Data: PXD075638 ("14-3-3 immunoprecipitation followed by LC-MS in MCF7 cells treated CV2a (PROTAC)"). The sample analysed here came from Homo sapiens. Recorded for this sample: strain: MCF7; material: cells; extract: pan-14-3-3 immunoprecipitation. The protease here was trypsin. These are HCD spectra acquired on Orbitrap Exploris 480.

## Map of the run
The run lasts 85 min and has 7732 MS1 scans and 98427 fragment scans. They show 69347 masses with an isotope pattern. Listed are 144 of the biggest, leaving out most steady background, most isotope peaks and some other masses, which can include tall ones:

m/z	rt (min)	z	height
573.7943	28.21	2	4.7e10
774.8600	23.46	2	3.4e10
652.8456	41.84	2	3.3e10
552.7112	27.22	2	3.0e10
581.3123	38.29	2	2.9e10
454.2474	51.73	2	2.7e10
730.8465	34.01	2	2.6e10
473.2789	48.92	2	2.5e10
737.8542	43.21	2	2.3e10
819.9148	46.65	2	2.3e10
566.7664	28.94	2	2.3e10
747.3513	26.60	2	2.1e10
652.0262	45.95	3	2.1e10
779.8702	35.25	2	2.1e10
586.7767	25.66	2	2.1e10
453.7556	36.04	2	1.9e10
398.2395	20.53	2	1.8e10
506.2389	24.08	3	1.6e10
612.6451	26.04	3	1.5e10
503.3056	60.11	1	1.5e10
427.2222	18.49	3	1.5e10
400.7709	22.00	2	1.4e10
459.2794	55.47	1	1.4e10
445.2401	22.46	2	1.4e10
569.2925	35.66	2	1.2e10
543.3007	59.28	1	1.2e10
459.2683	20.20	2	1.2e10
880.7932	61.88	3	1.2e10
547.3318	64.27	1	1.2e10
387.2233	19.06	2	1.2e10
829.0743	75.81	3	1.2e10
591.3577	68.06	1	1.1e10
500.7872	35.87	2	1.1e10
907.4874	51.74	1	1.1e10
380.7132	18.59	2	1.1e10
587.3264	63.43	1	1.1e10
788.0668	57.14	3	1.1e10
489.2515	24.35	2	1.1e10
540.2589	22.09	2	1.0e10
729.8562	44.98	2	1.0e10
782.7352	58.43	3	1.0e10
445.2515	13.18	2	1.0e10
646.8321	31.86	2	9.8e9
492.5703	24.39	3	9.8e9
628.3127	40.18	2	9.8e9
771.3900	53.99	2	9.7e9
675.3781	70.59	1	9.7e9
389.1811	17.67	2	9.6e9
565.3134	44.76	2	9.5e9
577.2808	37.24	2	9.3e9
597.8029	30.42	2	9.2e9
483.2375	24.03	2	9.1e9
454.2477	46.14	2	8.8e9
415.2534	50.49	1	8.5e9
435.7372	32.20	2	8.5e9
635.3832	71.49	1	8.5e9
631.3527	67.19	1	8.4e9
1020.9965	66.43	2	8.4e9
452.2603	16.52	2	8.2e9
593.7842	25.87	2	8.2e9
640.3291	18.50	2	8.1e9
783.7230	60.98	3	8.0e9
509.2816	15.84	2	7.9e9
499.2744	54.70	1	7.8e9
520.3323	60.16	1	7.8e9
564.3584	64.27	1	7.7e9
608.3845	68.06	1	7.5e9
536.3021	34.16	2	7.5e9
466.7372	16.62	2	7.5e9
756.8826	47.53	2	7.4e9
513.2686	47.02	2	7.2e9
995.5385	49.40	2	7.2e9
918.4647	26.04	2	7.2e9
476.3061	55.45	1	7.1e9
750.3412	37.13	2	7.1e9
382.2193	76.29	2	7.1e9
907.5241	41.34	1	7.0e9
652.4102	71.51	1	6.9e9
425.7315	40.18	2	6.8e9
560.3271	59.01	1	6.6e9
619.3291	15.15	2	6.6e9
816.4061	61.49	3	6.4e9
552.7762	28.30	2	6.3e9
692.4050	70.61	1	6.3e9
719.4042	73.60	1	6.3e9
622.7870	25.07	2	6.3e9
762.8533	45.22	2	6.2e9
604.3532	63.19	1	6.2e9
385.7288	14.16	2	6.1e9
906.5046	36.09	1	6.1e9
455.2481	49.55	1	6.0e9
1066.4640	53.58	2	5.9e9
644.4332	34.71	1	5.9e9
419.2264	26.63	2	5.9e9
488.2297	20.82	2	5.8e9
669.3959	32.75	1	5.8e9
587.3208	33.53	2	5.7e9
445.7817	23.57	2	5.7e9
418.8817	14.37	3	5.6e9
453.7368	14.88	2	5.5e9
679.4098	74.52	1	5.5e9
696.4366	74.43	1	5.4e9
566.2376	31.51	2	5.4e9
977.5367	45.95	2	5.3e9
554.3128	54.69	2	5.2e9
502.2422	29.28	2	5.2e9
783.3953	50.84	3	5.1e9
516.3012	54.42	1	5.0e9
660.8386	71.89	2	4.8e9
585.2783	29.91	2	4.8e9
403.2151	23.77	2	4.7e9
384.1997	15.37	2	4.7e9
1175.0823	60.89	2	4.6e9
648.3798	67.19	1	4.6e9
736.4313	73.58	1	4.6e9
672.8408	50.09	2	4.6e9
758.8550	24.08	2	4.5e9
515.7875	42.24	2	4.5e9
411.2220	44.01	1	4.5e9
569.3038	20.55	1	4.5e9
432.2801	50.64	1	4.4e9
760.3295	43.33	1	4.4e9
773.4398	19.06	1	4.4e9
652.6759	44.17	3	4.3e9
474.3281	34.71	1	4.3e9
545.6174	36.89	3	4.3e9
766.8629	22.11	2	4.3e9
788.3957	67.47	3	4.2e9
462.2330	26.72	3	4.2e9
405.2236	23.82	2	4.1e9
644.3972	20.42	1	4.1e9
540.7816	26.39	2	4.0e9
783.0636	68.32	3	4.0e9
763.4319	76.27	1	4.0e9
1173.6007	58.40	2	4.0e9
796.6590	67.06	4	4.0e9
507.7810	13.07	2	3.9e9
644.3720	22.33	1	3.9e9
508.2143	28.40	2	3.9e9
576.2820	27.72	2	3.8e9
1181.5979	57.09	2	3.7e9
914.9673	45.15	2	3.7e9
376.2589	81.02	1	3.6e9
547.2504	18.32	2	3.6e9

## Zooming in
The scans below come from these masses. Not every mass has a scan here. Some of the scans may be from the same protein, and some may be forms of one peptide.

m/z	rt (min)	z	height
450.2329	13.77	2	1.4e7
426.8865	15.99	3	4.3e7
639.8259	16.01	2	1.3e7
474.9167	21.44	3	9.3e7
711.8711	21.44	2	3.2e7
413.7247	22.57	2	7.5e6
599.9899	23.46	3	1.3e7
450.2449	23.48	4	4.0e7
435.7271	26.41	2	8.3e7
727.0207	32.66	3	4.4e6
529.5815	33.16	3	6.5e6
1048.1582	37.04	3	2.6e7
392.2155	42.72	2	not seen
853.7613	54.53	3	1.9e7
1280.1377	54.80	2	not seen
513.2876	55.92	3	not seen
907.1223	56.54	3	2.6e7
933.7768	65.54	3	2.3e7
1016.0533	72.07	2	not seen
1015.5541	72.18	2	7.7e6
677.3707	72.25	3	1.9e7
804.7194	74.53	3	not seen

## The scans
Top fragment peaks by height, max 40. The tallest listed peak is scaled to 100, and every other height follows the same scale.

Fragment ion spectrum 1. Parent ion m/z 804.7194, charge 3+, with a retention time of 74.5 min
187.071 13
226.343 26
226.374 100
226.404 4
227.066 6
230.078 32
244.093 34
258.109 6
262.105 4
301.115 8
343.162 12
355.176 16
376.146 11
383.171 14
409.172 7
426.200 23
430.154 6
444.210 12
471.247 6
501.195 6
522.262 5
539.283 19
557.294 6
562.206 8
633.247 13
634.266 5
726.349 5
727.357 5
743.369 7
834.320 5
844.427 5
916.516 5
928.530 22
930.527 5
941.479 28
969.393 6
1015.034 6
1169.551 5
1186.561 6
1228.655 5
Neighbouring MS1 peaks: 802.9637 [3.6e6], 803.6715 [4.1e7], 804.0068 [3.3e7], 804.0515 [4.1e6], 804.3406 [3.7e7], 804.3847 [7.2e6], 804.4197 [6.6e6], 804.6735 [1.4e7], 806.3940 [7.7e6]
Ion assignments: 727.36 y12²⁺ | 444.21 b4 | 726.35 b12²⁺ | 426.20 b4-H2O
Assignment: NLSEENRDKLDHC[Carbamidomethyl]LQEASPR as its M+1 isotope
Posterior probability: 0.60
Next best: LNDAQAPKEEDNNKPGKEDGNK as its M+1 isotope, probability 0.05
Different peptides fit this precursor.
Source protein: GH3 domain-containing protein (GHDC, Q8N2G8), if the peptide is right

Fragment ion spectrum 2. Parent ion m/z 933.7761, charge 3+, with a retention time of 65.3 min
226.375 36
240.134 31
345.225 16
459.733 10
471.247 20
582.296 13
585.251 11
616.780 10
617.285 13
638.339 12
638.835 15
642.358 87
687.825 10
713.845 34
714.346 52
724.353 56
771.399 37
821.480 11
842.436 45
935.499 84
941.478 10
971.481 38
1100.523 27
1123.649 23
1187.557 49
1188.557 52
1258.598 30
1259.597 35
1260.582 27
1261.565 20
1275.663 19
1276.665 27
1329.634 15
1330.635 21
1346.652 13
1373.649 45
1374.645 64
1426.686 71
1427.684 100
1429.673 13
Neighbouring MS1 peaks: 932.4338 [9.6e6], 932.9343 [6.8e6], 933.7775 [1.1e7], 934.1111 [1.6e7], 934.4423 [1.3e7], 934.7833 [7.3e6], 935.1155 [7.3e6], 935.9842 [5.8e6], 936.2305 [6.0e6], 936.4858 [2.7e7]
Ion assignments: 345.23 y3 | 642.36 y6 | 771.40 y7 | 842.44 y8 | 971.48 y9 | 1100.52 y10 | 1187.56 y11 | 1258.60 y12 | 1329.63 y13 | 1426.69 y14 | 713.85 y14²⁺ | 471.25 b3 | 1373.65 b11 | 724.35 b6-H3PO4 | 459.73 b8-H3PO4²⁺ | 1275.66 b11-H3PO4 | 638.34 b11-H3PO4²⁺ | 240.13 int. PAA | 585.25 int. PAASEE | 638.84 b11-H3PO4²⁺ 13C | 714.35 y14²⁺ 13C | 1188.56 y11 13C | 1259.60 y12 13C | 1276.67 b11-H3PO4 13C | 1330.64 y13 13C | 1374.65 b11 13C | 1427.68 y14 13C
Assignment: WQRPSS[Phospho]PPPFLPAASEEAEPAEGLR
Posterior probability: 0.75
Next best: WQRPS[Phospho]SPPPFLPAASEEAEPAEGLR, probability 0.20
These differ only in where the modification sits.
Source protein: Taperin (TPRN, Q4KMQ1)

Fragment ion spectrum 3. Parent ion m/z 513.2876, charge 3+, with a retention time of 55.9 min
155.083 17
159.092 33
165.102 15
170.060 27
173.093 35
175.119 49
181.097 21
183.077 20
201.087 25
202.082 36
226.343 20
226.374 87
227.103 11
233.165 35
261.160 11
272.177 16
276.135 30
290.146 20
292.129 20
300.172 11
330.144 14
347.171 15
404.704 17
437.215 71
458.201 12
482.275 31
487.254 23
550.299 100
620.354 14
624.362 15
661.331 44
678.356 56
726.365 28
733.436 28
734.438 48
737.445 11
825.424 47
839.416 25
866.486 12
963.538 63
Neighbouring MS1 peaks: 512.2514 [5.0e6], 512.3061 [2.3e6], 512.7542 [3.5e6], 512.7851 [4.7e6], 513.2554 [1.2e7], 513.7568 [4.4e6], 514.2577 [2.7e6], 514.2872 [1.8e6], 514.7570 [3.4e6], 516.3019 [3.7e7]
Ion assignments: 175.12 y1 | 624.36 y5 | 737.45 y6 | 866.49 y7 | 963.54 y8 | 482.28 y8²⁺ | 261.16 b2 | 233.17 a2
Assignment: LFSNIPEIAQLHR
Posterior probability: 0.99
Source protein: Pleckstrin homology domain-containing family G member 5 (PLEKHG5, O94827)
Likely interfering peptide: EAFQLFDR, 2+, precursor 513.25. Ions: 201.09 b2 | 290.15 y2 | 437.22 y3 | 550.30 y4 | 678.36 y5 | 825.42 y6

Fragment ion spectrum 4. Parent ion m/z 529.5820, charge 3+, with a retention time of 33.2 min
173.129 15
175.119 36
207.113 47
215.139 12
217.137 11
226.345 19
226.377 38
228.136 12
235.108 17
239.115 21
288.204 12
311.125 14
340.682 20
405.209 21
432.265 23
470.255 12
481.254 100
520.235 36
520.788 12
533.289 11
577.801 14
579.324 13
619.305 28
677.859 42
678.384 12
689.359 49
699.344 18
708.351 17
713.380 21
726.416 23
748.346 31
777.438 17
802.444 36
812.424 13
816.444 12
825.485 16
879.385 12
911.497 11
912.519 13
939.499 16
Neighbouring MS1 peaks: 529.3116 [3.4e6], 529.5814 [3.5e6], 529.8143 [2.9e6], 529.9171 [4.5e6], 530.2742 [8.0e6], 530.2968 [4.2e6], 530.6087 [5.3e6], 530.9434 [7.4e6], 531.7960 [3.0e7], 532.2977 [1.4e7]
Ion assignments: 175.12 y1 | 405.21 y3 | 520.24 y4 | 619.31 y5 | 748.35 y6 | 879.39 y7 | 708.35 b6
Assignment: TPLHC[Carbamidomethyl]VMEVDTER
Posterior probability: 0.99
Source protein: ATP-binding cassette sub-family F member 2 (ABCF2, Q9UG63)

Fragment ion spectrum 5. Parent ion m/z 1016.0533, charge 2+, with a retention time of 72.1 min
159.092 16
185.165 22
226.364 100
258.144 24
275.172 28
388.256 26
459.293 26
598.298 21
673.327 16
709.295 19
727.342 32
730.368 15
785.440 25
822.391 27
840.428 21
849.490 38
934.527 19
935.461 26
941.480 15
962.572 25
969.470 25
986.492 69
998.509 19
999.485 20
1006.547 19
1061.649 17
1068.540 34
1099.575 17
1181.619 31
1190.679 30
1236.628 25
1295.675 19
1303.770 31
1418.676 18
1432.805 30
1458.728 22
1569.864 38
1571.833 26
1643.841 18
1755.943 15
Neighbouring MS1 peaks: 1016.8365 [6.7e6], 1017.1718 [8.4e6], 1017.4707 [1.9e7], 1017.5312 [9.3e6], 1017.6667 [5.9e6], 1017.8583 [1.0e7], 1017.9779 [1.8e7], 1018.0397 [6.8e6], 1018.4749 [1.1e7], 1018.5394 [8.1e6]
Ion assignments: 275.17 y2 | 388.26 y3 | 459.29 y4 | 849.49 y8 | 962.57 y9 | 1061.65 y10 | 1190.68 y11 | 1303.77 y12 | 1432.81 y13 | 1569.86 y14 | 785.44 y14²⁺ | 598.30 b5 | 727.34 b6 | 840.43 b7 | 969.47 b8 | 1068.54 b9 | 1181.62 b10 | 1295.68 b12 | 1458.73 b13 | 1571.83 b14 | 1755.94 b16 | 258.14 y2-NH3 | 941.48 a8 | 1006.55 precursor-H2O²⁺
Assignment: YPTVHEIEVIGGYLALQK as its M+1 isotope
Posterior probability: 0.99
Source protein: Taperin (TPRN, Q4KMQ1)

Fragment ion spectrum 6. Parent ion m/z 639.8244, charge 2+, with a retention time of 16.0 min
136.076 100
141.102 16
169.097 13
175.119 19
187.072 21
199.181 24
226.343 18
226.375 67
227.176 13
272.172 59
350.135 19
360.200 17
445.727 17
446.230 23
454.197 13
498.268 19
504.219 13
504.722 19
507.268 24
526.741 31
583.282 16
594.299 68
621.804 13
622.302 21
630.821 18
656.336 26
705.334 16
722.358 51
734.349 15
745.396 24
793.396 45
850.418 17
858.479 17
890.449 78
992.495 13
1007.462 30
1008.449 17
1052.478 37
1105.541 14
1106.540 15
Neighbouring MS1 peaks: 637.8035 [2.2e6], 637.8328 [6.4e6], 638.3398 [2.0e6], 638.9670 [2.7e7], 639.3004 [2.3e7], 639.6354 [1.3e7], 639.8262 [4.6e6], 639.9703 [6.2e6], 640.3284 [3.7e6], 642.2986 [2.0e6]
Ion assignments: 175.12 y1 | 272.17 y2 | 498.27 y4 | 656.34 y6 | 793.40 y7 | 850.42 y8 | 1052.48 y10 | 526.74 y10²⁺ | 583.28 y11²⁺ | 227.18 b2 | 199.18 a2 | 630.82 precursor-H2O²⁺
Assignment: LLSN[Deamidated]GHSAPEPR
Posterior probability: 0.95
Source protein: Taperin (TPRN, Q4KMQ1)

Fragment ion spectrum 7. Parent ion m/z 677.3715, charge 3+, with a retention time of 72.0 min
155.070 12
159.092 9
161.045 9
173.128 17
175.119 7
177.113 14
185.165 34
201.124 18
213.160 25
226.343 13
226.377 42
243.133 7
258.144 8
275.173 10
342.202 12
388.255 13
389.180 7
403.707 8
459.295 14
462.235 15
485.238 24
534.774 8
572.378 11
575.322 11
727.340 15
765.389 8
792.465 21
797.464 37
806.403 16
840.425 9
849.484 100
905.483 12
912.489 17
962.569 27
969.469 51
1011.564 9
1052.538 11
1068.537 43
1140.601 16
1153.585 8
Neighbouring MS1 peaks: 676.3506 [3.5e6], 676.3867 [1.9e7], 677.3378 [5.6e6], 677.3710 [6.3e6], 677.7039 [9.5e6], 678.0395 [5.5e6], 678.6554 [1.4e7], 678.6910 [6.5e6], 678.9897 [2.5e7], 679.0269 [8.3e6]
Ion assignments: 275.17 y2 | 388.26 y3 | 459.30 y4 | 572.38 y5 | 792.47 y7 | 849.48 y8 | 962.57 y9 | 727.34 b6 | 840.43 b7 | 969.47 b8 | 485.24 b8²⁺ | 1068.54 b9 | 534.77 b9²⁺ | 258.14 y2-NH3 | 173.13 int. TV-CO | 185.17 int. VI-CO | 201.12 int. TV | 213.16 int. VI | 243.13 int. EI | 342.20 int. IEV
Assignment: YPTVHEIEVIGGYLALQK
Posterior probability: 0.99
Source protein: Taperin (TPRN, Q4KMQ1)

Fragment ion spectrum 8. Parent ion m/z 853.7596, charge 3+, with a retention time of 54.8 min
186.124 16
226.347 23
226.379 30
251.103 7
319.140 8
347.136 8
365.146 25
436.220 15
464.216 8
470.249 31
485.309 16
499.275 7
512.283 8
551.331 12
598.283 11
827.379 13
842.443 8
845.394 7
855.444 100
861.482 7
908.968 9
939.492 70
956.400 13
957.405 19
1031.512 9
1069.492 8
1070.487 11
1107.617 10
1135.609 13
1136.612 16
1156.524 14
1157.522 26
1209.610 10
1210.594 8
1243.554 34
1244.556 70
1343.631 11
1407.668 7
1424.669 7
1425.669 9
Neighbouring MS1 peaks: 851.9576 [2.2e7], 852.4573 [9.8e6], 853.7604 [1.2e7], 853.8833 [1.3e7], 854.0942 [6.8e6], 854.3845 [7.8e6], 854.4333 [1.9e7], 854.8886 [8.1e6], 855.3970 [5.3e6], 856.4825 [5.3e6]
Ion assignments: 485.31 y5 | 842.44 y10 | 939.49 y11 | 470.25 y11²⁺ | 1135.61 y13 | 598.28 b7 | 1424.67 b15 | 186.12 y2-H2O | 1136.61 y13 13C | 1425.67 b15 13C
Assignment: GDLGPASPSQELGSQPVPGGDGAPALGK
Posterior probability: 0.60
Source protein: Taperin (TPRN, Q4KMQ1), if the peptide is right
Likely interfering peptide: YSNVSSIEDSFAMEK, 2+, precursor 853.88. Ions: 251.10 b2 | 365.15 b3 | 464.22 b4 | 956.40 y8 | 1069.49 y9 | 1156.52 y10 | 1243.55 y11

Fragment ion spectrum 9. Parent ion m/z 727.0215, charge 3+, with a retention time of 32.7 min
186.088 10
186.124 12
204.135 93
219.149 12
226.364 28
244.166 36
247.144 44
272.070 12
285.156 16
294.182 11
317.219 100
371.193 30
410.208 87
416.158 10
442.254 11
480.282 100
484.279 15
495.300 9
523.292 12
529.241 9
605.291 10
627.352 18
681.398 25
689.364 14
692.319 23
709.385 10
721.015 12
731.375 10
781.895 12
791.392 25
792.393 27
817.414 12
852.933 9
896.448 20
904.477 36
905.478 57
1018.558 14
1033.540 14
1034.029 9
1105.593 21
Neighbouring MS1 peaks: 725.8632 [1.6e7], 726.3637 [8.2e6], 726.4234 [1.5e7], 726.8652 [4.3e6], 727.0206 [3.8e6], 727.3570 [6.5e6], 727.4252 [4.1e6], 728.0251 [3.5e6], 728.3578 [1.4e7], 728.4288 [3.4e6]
Ion assignments: 244.17 y2 | 731.38 y13²⁺ | 781.90 y14²⁺ | 817.41 y15²⁺ | 852.93 y16²⁺ | 896.45 y17²⁺ | 272.07 b2-NH3 | 721.02 precursor-H2O³⁺
Assignment: QC[Carbamidomethyl]VSAATSTNDSFEIRPAPK
Posterior probability: 0.90
Source protein: Taperin (TPRN, Q4KMQ1)

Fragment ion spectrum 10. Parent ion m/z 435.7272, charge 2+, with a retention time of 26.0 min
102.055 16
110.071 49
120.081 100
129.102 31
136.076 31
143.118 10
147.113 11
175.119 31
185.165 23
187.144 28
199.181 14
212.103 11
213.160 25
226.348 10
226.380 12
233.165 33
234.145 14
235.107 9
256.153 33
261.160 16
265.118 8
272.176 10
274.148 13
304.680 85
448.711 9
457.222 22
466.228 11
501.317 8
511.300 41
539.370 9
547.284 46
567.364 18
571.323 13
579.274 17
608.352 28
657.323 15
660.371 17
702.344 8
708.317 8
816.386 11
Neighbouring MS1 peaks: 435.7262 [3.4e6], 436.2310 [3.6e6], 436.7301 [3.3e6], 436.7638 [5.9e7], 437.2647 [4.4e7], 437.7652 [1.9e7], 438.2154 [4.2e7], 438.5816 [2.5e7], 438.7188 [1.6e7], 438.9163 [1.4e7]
Ion assignments: 175.12 y1 | 511.30 y5 | 256.15 y5²⁺ | 608.35 y6 | 304.68 y6²⁺ | 235.11 a2 | 120.08 immonium F
Assignment: FDPPAAPR
Posterior probability: 0.98
Source protein: Taperin (TPRN, Q4KMQ1)

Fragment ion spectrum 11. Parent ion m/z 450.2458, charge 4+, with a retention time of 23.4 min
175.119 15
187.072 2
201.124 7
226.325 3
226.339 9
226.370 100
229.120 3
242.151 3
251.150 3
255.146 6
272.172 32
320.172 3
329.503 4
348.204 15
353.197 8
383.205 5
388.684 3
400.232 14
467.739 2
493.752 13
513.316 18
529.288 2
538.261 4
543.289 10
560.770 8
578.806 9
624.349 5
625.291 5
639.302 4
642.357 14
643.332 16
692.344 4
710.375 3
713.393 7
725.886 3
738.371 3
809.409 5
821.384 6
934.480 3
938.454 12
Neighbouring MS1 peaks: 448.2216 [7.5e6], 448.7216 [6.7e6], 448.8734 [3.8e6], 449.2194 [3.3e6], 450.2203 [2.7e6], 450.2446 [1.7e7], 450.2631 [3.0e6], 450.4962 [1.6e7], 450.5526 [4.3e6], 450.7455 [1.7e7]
Ion assignments: 175.12 y1 | 272.17 y2 | 400.23 y3 | 513.32 y4 | 642.36 y5 | 713.39 y6 | 725.89 y13²⁺ | 348.20 b3 | 493.75 b9²⁺ | 329.50 b9³⁺ | 543.29 b10²⁺ | 578.81 b11²⁺ | 643.33 b12²⁺ | 255.15 y2-NH3 | 383.21 y3-NH3 | 624.35 y5-H2O | 242.15 int. LQ | 251.15 int. LH | 639.30 int. PARPGC[Carbamidomethyl]
Assignment: PLHPARPGC[Carbamidomethyl]VAELQPR
Posterior probability: 0.99
Source protein: Taperin (TPRN, Q4KMQ1)

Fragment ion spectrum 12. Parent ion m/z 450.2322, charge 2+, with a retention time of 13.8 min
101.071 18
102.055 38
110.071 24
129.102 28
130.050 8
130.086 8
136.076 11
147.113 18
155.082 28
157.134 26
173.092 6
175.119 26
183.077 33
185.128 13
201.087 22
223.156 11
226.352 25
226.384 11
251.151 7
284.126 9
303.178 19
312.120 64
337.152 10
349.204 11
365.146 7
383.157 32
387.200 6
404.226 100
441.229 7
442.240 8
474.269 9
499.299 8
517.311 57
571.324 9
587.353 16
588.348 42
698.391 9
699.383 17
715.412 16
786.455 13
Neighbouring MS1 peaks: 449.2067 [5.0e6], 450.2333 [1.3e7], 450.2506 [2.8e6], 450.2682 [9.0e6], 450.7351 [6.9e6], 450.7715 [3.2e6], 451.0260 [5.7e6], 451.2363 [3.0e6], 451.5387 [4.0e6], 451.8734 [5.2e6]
Ion assignments: 175.12 y1 | 699.38 y6 | 201.09 b2 | 183.08 b2-H2O | 102.06 a1 | 173.09 a2 | 441.23 precursor-H2O²⁺ | 101.07 immonium Q
Assignment: EALEQGPR
Posterior probability: 0.85
Source protein: GH3 domain-containing protein (GHDC, Q8N2G8)

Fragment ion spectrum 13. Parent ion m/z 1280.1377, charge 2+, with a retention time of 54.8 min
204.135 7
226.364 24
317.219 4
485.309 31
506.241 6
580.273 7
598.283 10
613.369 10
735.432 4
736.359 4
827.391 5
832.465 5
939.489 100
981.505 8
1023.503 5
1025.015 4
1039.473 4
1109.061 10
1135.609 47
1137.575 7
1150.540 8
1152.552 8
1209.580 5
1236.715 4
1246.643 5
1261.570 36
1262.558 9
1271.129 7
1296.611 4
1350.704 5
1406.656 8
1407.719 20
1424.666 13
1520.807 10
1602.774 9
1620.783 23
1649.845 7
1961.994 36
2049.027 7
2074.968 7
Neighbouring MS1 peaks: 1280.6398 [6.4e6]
Ion assignments: 204.14 y2 | 317.22 y3 | 485.31 y5 | 613.37 y7 | 939.49 y11 | 1135.61 y13 | 1350.70 y15 | 1407.72 y16 | 1520.81 y17 | 1649.85 y18 | 1961.99 y21 | 981.51 y21²⁺ | 2049.03 y22 | 1025.02 y22²⁺ | 1109.06 y24²⁺ | 1137.58 y25²⁺ | 598.28 b7 | 1039.47 b11 | 1152.55 b12 | 1209.58 b13 | 1296.61 b14 | 1424.67 b15 | 1620.78 b17 | 2074.97 b23 | 1246.64 y14-NH3 | 580.27 b7-H2O | 1406.66 b15-H2O | 1602.77 b17-H2O | 1271.13 precursor-H2O²⁺
Assignment: GDLGPASPSQELGSQPVPGGDGAPALGK
Posterior probability: 0.99
Source protein: Taperin (TPRN, Q4KMQ1)

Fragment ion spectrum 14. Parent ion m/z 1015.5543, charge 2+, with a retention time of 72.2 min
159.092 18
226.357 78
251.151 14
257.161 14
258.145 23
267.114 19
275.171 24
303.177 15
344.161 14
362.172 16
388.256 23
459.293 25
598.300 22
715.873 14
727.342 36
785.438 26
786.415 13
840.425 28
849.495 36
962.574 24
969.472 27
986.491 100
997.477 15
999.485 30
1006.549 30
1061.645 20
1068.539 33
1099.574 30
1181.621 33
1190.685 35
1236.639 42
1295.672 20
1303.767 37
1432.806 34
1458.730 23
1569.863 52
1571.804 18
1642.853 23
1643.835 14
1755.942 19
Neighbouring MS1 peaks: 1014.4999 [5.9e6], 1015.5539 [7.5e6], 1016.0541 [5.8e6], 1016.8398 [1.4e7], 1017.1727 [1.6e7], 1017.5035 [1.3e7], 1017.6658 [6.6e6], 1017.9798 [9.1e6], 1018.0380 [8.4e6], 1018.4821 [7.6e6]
The same neutral mass as scan 7, in a different charge state and at about the same time. Shared peaks include scan 7's b7, b8, b9, y2, y3, y4, y8 and y9.
Ion assignments: 275.17 y2 | 388.26 y3 | 459.29 y4 | 849.50 y8 | 962.57 y9 | 1061.65 y10 | 1190.69 y11 | 1303.77 y12 | 1432.81 y13 | 1569.86 y14 | 785.44 y14²⁺ | 362.17 b3 | 598.30 b5 | 727.34 b6 | 840.43 b7 | 969.47 b8 | 1068.54 b9 | 1181.62 b10 | 1295.67 b12 | 1458.73 b13 | 1571.80 b14 | 786.42 b14²⁺ | 1642.85 b15 | 1755.94 b16 | 257.16 y2-H2O | 258.15 y2-NH3 | 344.16 b3-H2O | 1006.55 precursor-H2O²⁺
Assignment: YPTVHEIEVIGGYLALQK
Posterior probability: 0.99
Source protein: Taperin (TPRN, Q4KMQ1)

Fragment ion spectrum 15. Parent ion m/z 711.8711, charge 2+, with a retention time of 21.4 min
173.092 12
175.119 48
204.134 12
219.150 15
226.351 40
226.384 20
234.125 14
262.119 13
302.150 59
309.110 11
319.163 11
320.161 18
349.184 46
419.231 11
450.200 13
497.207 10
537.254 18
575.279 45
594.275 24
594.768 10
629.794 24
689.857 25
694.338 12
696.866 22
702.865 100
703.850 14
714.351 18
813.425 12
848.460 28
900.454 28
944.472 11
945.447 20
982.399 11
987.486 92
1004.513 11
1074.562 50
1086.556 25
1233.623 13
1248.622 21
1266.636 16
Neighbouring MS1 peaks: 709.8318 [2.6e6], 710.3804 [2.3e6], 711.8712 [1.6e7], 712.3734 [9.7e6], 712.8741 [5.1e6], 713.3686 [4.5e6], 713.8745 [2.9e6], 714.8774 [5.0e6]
Ion assignments: 175.12 y1 | 349.18 y3 | 575.28 y5 | 1004.51 y9 | 173.09 b2 | 320.16 b3 | 419.23 b4 | 848.46 b8 | 1074.56 b10 | 1248.62 b12 | 714.35 y6-NH3 | 813.43 y7-NH3 | 900.45 y8-NH3 | 987.49 y9-NH3 | 1086.56 y10-NH3 | 1233.62 y11-NH3 | 302.15 b3-H2O | 702.87 precursor-H2O²⁺
Assignment: ATFVSSVRPESSR
Posterior probability: 0.99
Source protein: Taperin (TPRN, Q4KMQ1)

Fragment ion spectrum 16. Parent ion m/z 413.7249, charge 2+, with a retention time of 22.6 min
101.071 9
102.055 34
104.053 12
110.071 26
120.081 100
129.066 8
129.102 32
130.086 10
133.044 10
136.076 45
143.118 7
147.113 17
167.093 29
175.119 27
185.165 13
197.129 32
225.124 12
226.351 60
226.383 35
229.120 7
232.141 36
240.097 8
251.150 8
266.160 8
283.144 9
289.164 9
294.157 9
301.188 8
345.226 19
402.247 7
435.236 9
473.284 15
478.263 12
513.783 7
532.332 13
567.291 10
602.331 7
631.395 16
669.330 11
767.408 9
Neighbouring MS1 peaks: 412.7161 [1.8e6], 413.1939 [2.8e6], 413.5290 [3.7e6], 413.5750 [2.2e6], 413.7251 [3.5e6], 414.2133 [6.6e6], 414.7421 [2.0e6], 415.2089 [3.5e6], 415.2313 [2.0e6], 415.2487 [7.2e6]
Ion assignments: 175.12 y1 | 289.16 y2 | 402.25 y3 | 473.28 y4 | 602.33 y5 | 225.12 b2 | 197.13 a2 | 101.07 immonium Q | 102.06 immonium E
Assignment: [Gln->pyro-Glu]-QIEAINR
Posterior probability: 0.90
Source protein: Cytosolic carboxypeptidase 2 (AGBL2, Q5U5Z8)

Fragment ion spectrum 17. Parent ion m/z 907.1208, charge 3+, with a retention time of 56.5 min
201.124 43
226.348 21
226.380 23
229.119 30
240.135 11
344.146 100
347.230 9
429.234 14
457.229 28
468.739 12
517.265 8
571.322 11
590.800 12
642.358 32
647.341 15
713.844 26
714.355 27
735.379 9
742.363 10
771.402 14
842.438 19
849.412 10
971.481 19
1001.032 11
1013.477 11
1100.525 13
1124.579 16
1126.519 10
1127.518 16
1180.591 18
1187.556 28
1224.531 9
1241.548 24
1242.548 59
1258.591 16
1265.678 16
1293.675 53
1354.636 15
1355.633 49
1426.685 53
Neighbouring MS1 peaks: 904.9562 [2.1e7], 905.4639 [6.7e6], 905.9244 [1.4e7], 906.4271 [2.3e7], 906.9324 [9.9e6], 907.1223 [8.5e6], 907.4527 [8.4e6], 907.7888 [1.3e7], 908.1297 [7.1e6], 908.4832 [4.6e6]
Ion assignments: 642.36 y6 | 771.40 y7 | 842.44 y8 | 971.48 y9 | 1100.53 y10 | 1187.56 y11 | 1258.59 y12 | 1426.69 y14 | 713.84 y14²⁺ | 742.36 b6 | 468.74 b8²⁺ | 517.27 b9²⁺ | 1180.59 b10 | 590.80 b10²⁺ | 1293.68 b11 | 647.34 b11²⁺ | 1265.68 a11 | 240.14 int. PAA
Assignment: WQRPSSPPPFLPAASEEAEPAEGLR
Posterior probability: 0.98
Source protein: Taperin (TPRN, Q4KMQ1)

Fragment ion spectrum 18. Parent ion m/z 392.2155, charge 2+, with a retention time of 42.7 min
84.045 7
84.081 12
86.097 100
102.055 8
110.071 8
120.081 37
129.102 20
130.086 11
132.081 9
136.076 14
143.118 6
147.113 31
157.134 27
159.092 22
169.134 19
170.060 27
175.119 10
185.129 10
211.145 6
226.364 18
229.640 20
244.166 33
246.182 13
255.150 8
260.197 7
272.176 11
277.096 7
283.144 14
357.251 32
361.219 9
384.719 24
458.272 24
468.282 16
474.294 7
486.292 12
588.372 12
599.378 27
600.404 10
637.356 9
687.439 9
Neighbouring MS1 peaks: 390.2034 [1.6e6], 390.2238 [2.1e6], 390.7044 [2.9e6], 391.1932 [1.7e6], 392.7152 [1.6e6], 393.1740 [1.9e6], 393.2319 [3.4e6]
Ion assignments: 147.11 y1 | 244.17 y2 | 357.25 y3 | 486.29 y4 | 129.10 y1-H2O | 130.09 y1-NH3 | 468.28 y4-H2O | 84.05 a1 | 84.08 immonium K-NH3 | 86.10 immonium L/I | 102.06 immonium E
Assignment: [Gln->pyro-Glu]-QSVELPK
Posterior probability: 0.85
Next best: EPAELPK, probability 0.10
Different peptides fit this precursor.
Source protein: Taperin (TPRN, Q4KMQ1)

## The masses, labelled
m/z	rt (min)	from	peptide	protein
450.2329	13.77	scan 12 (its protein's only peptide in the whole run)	EALEQGPR	GHDC (rests on one peptide)
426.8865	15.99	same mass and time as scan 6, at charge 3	LLSN[Deamidated]GHSAPEPR	TPRN
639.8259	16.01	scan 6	LLSN[Deamidated]GHSAPEPR	TPRN
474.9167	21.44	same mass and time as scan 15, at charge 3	ATFVSSVRPESSR	TPRN
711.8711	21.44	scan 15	ATFVSSVRPESSR	TPRN
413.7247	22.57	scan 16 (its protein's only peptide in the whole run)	[Gln->pyro-Glu]-QIEAINR	AGBL2 (rests on one peptide)
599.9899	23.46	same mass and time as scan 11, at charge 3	PLHPARPGC[Carbamidomethyl]VAELQPR	TPRN
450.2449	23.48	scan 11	PLHPARPGC[Carbamidomethyl]VAELQPR	TPRN
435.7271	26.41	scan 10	FDPPAAPR	TPRN
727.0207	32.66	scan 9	QC[Carbamidomethyl]VSAATSTNDSFEIRPAPK	TPRN
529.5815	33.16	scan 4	TPLHC[Carbamidomethyl]VMEVDTER	ABCF2
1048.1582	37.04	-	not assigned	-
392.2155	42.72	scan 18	[Gln->pyro-Glu]-QSVELPK	TPRN
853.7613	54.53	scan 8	GDLGPASPSQELGSQPVPGGDGAPALGK (uncertain)	TPRN, if the peptide is right
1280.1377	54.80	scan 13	GDLGPASPSQELGSQPVPGGDGAPALGK	TPRN
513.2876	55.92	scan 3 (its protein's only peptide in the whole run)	LFSNIPEIAQLHR	PLEKHG5 (rests on one peptide)
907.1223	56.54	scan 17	WQRPSSPPPFLPAASEEAEPAEGLR	TPRN
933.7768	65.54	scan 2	WQRPSS[Phospho]PPPFLPAASEEAEPAEGLR (site uncertain)	TPRN
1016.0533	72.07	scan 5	YPTVHEIEVIGGYLALQK as its M+1 isotope	TPRN
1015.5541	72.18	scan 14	YPTVHEIEVIGGYLALQK	TPRN
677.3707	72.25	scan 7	YPTVHEIEVIGGYLALQK	TPRN
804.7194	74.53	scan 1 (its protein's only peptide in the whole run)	NLSEENRDKLDHC[Carbamidomethyl]LQEASPR as its M+1 isotope (uncertain)	GHDC, if the peptide is right (rests on one peptide)

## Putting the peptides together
- Scans 2, 5, 6, 7, 9, 10, 11, 13, 14, 15, 17 and 18: 9 peptides of Taperin (TPRN, Q4KMQ1). These scans cover residues 140-147, 220-231, 285-304, 349-383, 413-437, 481-496, 546-563 and 637-649 of its 711 residues. Scan 8 may belong here too.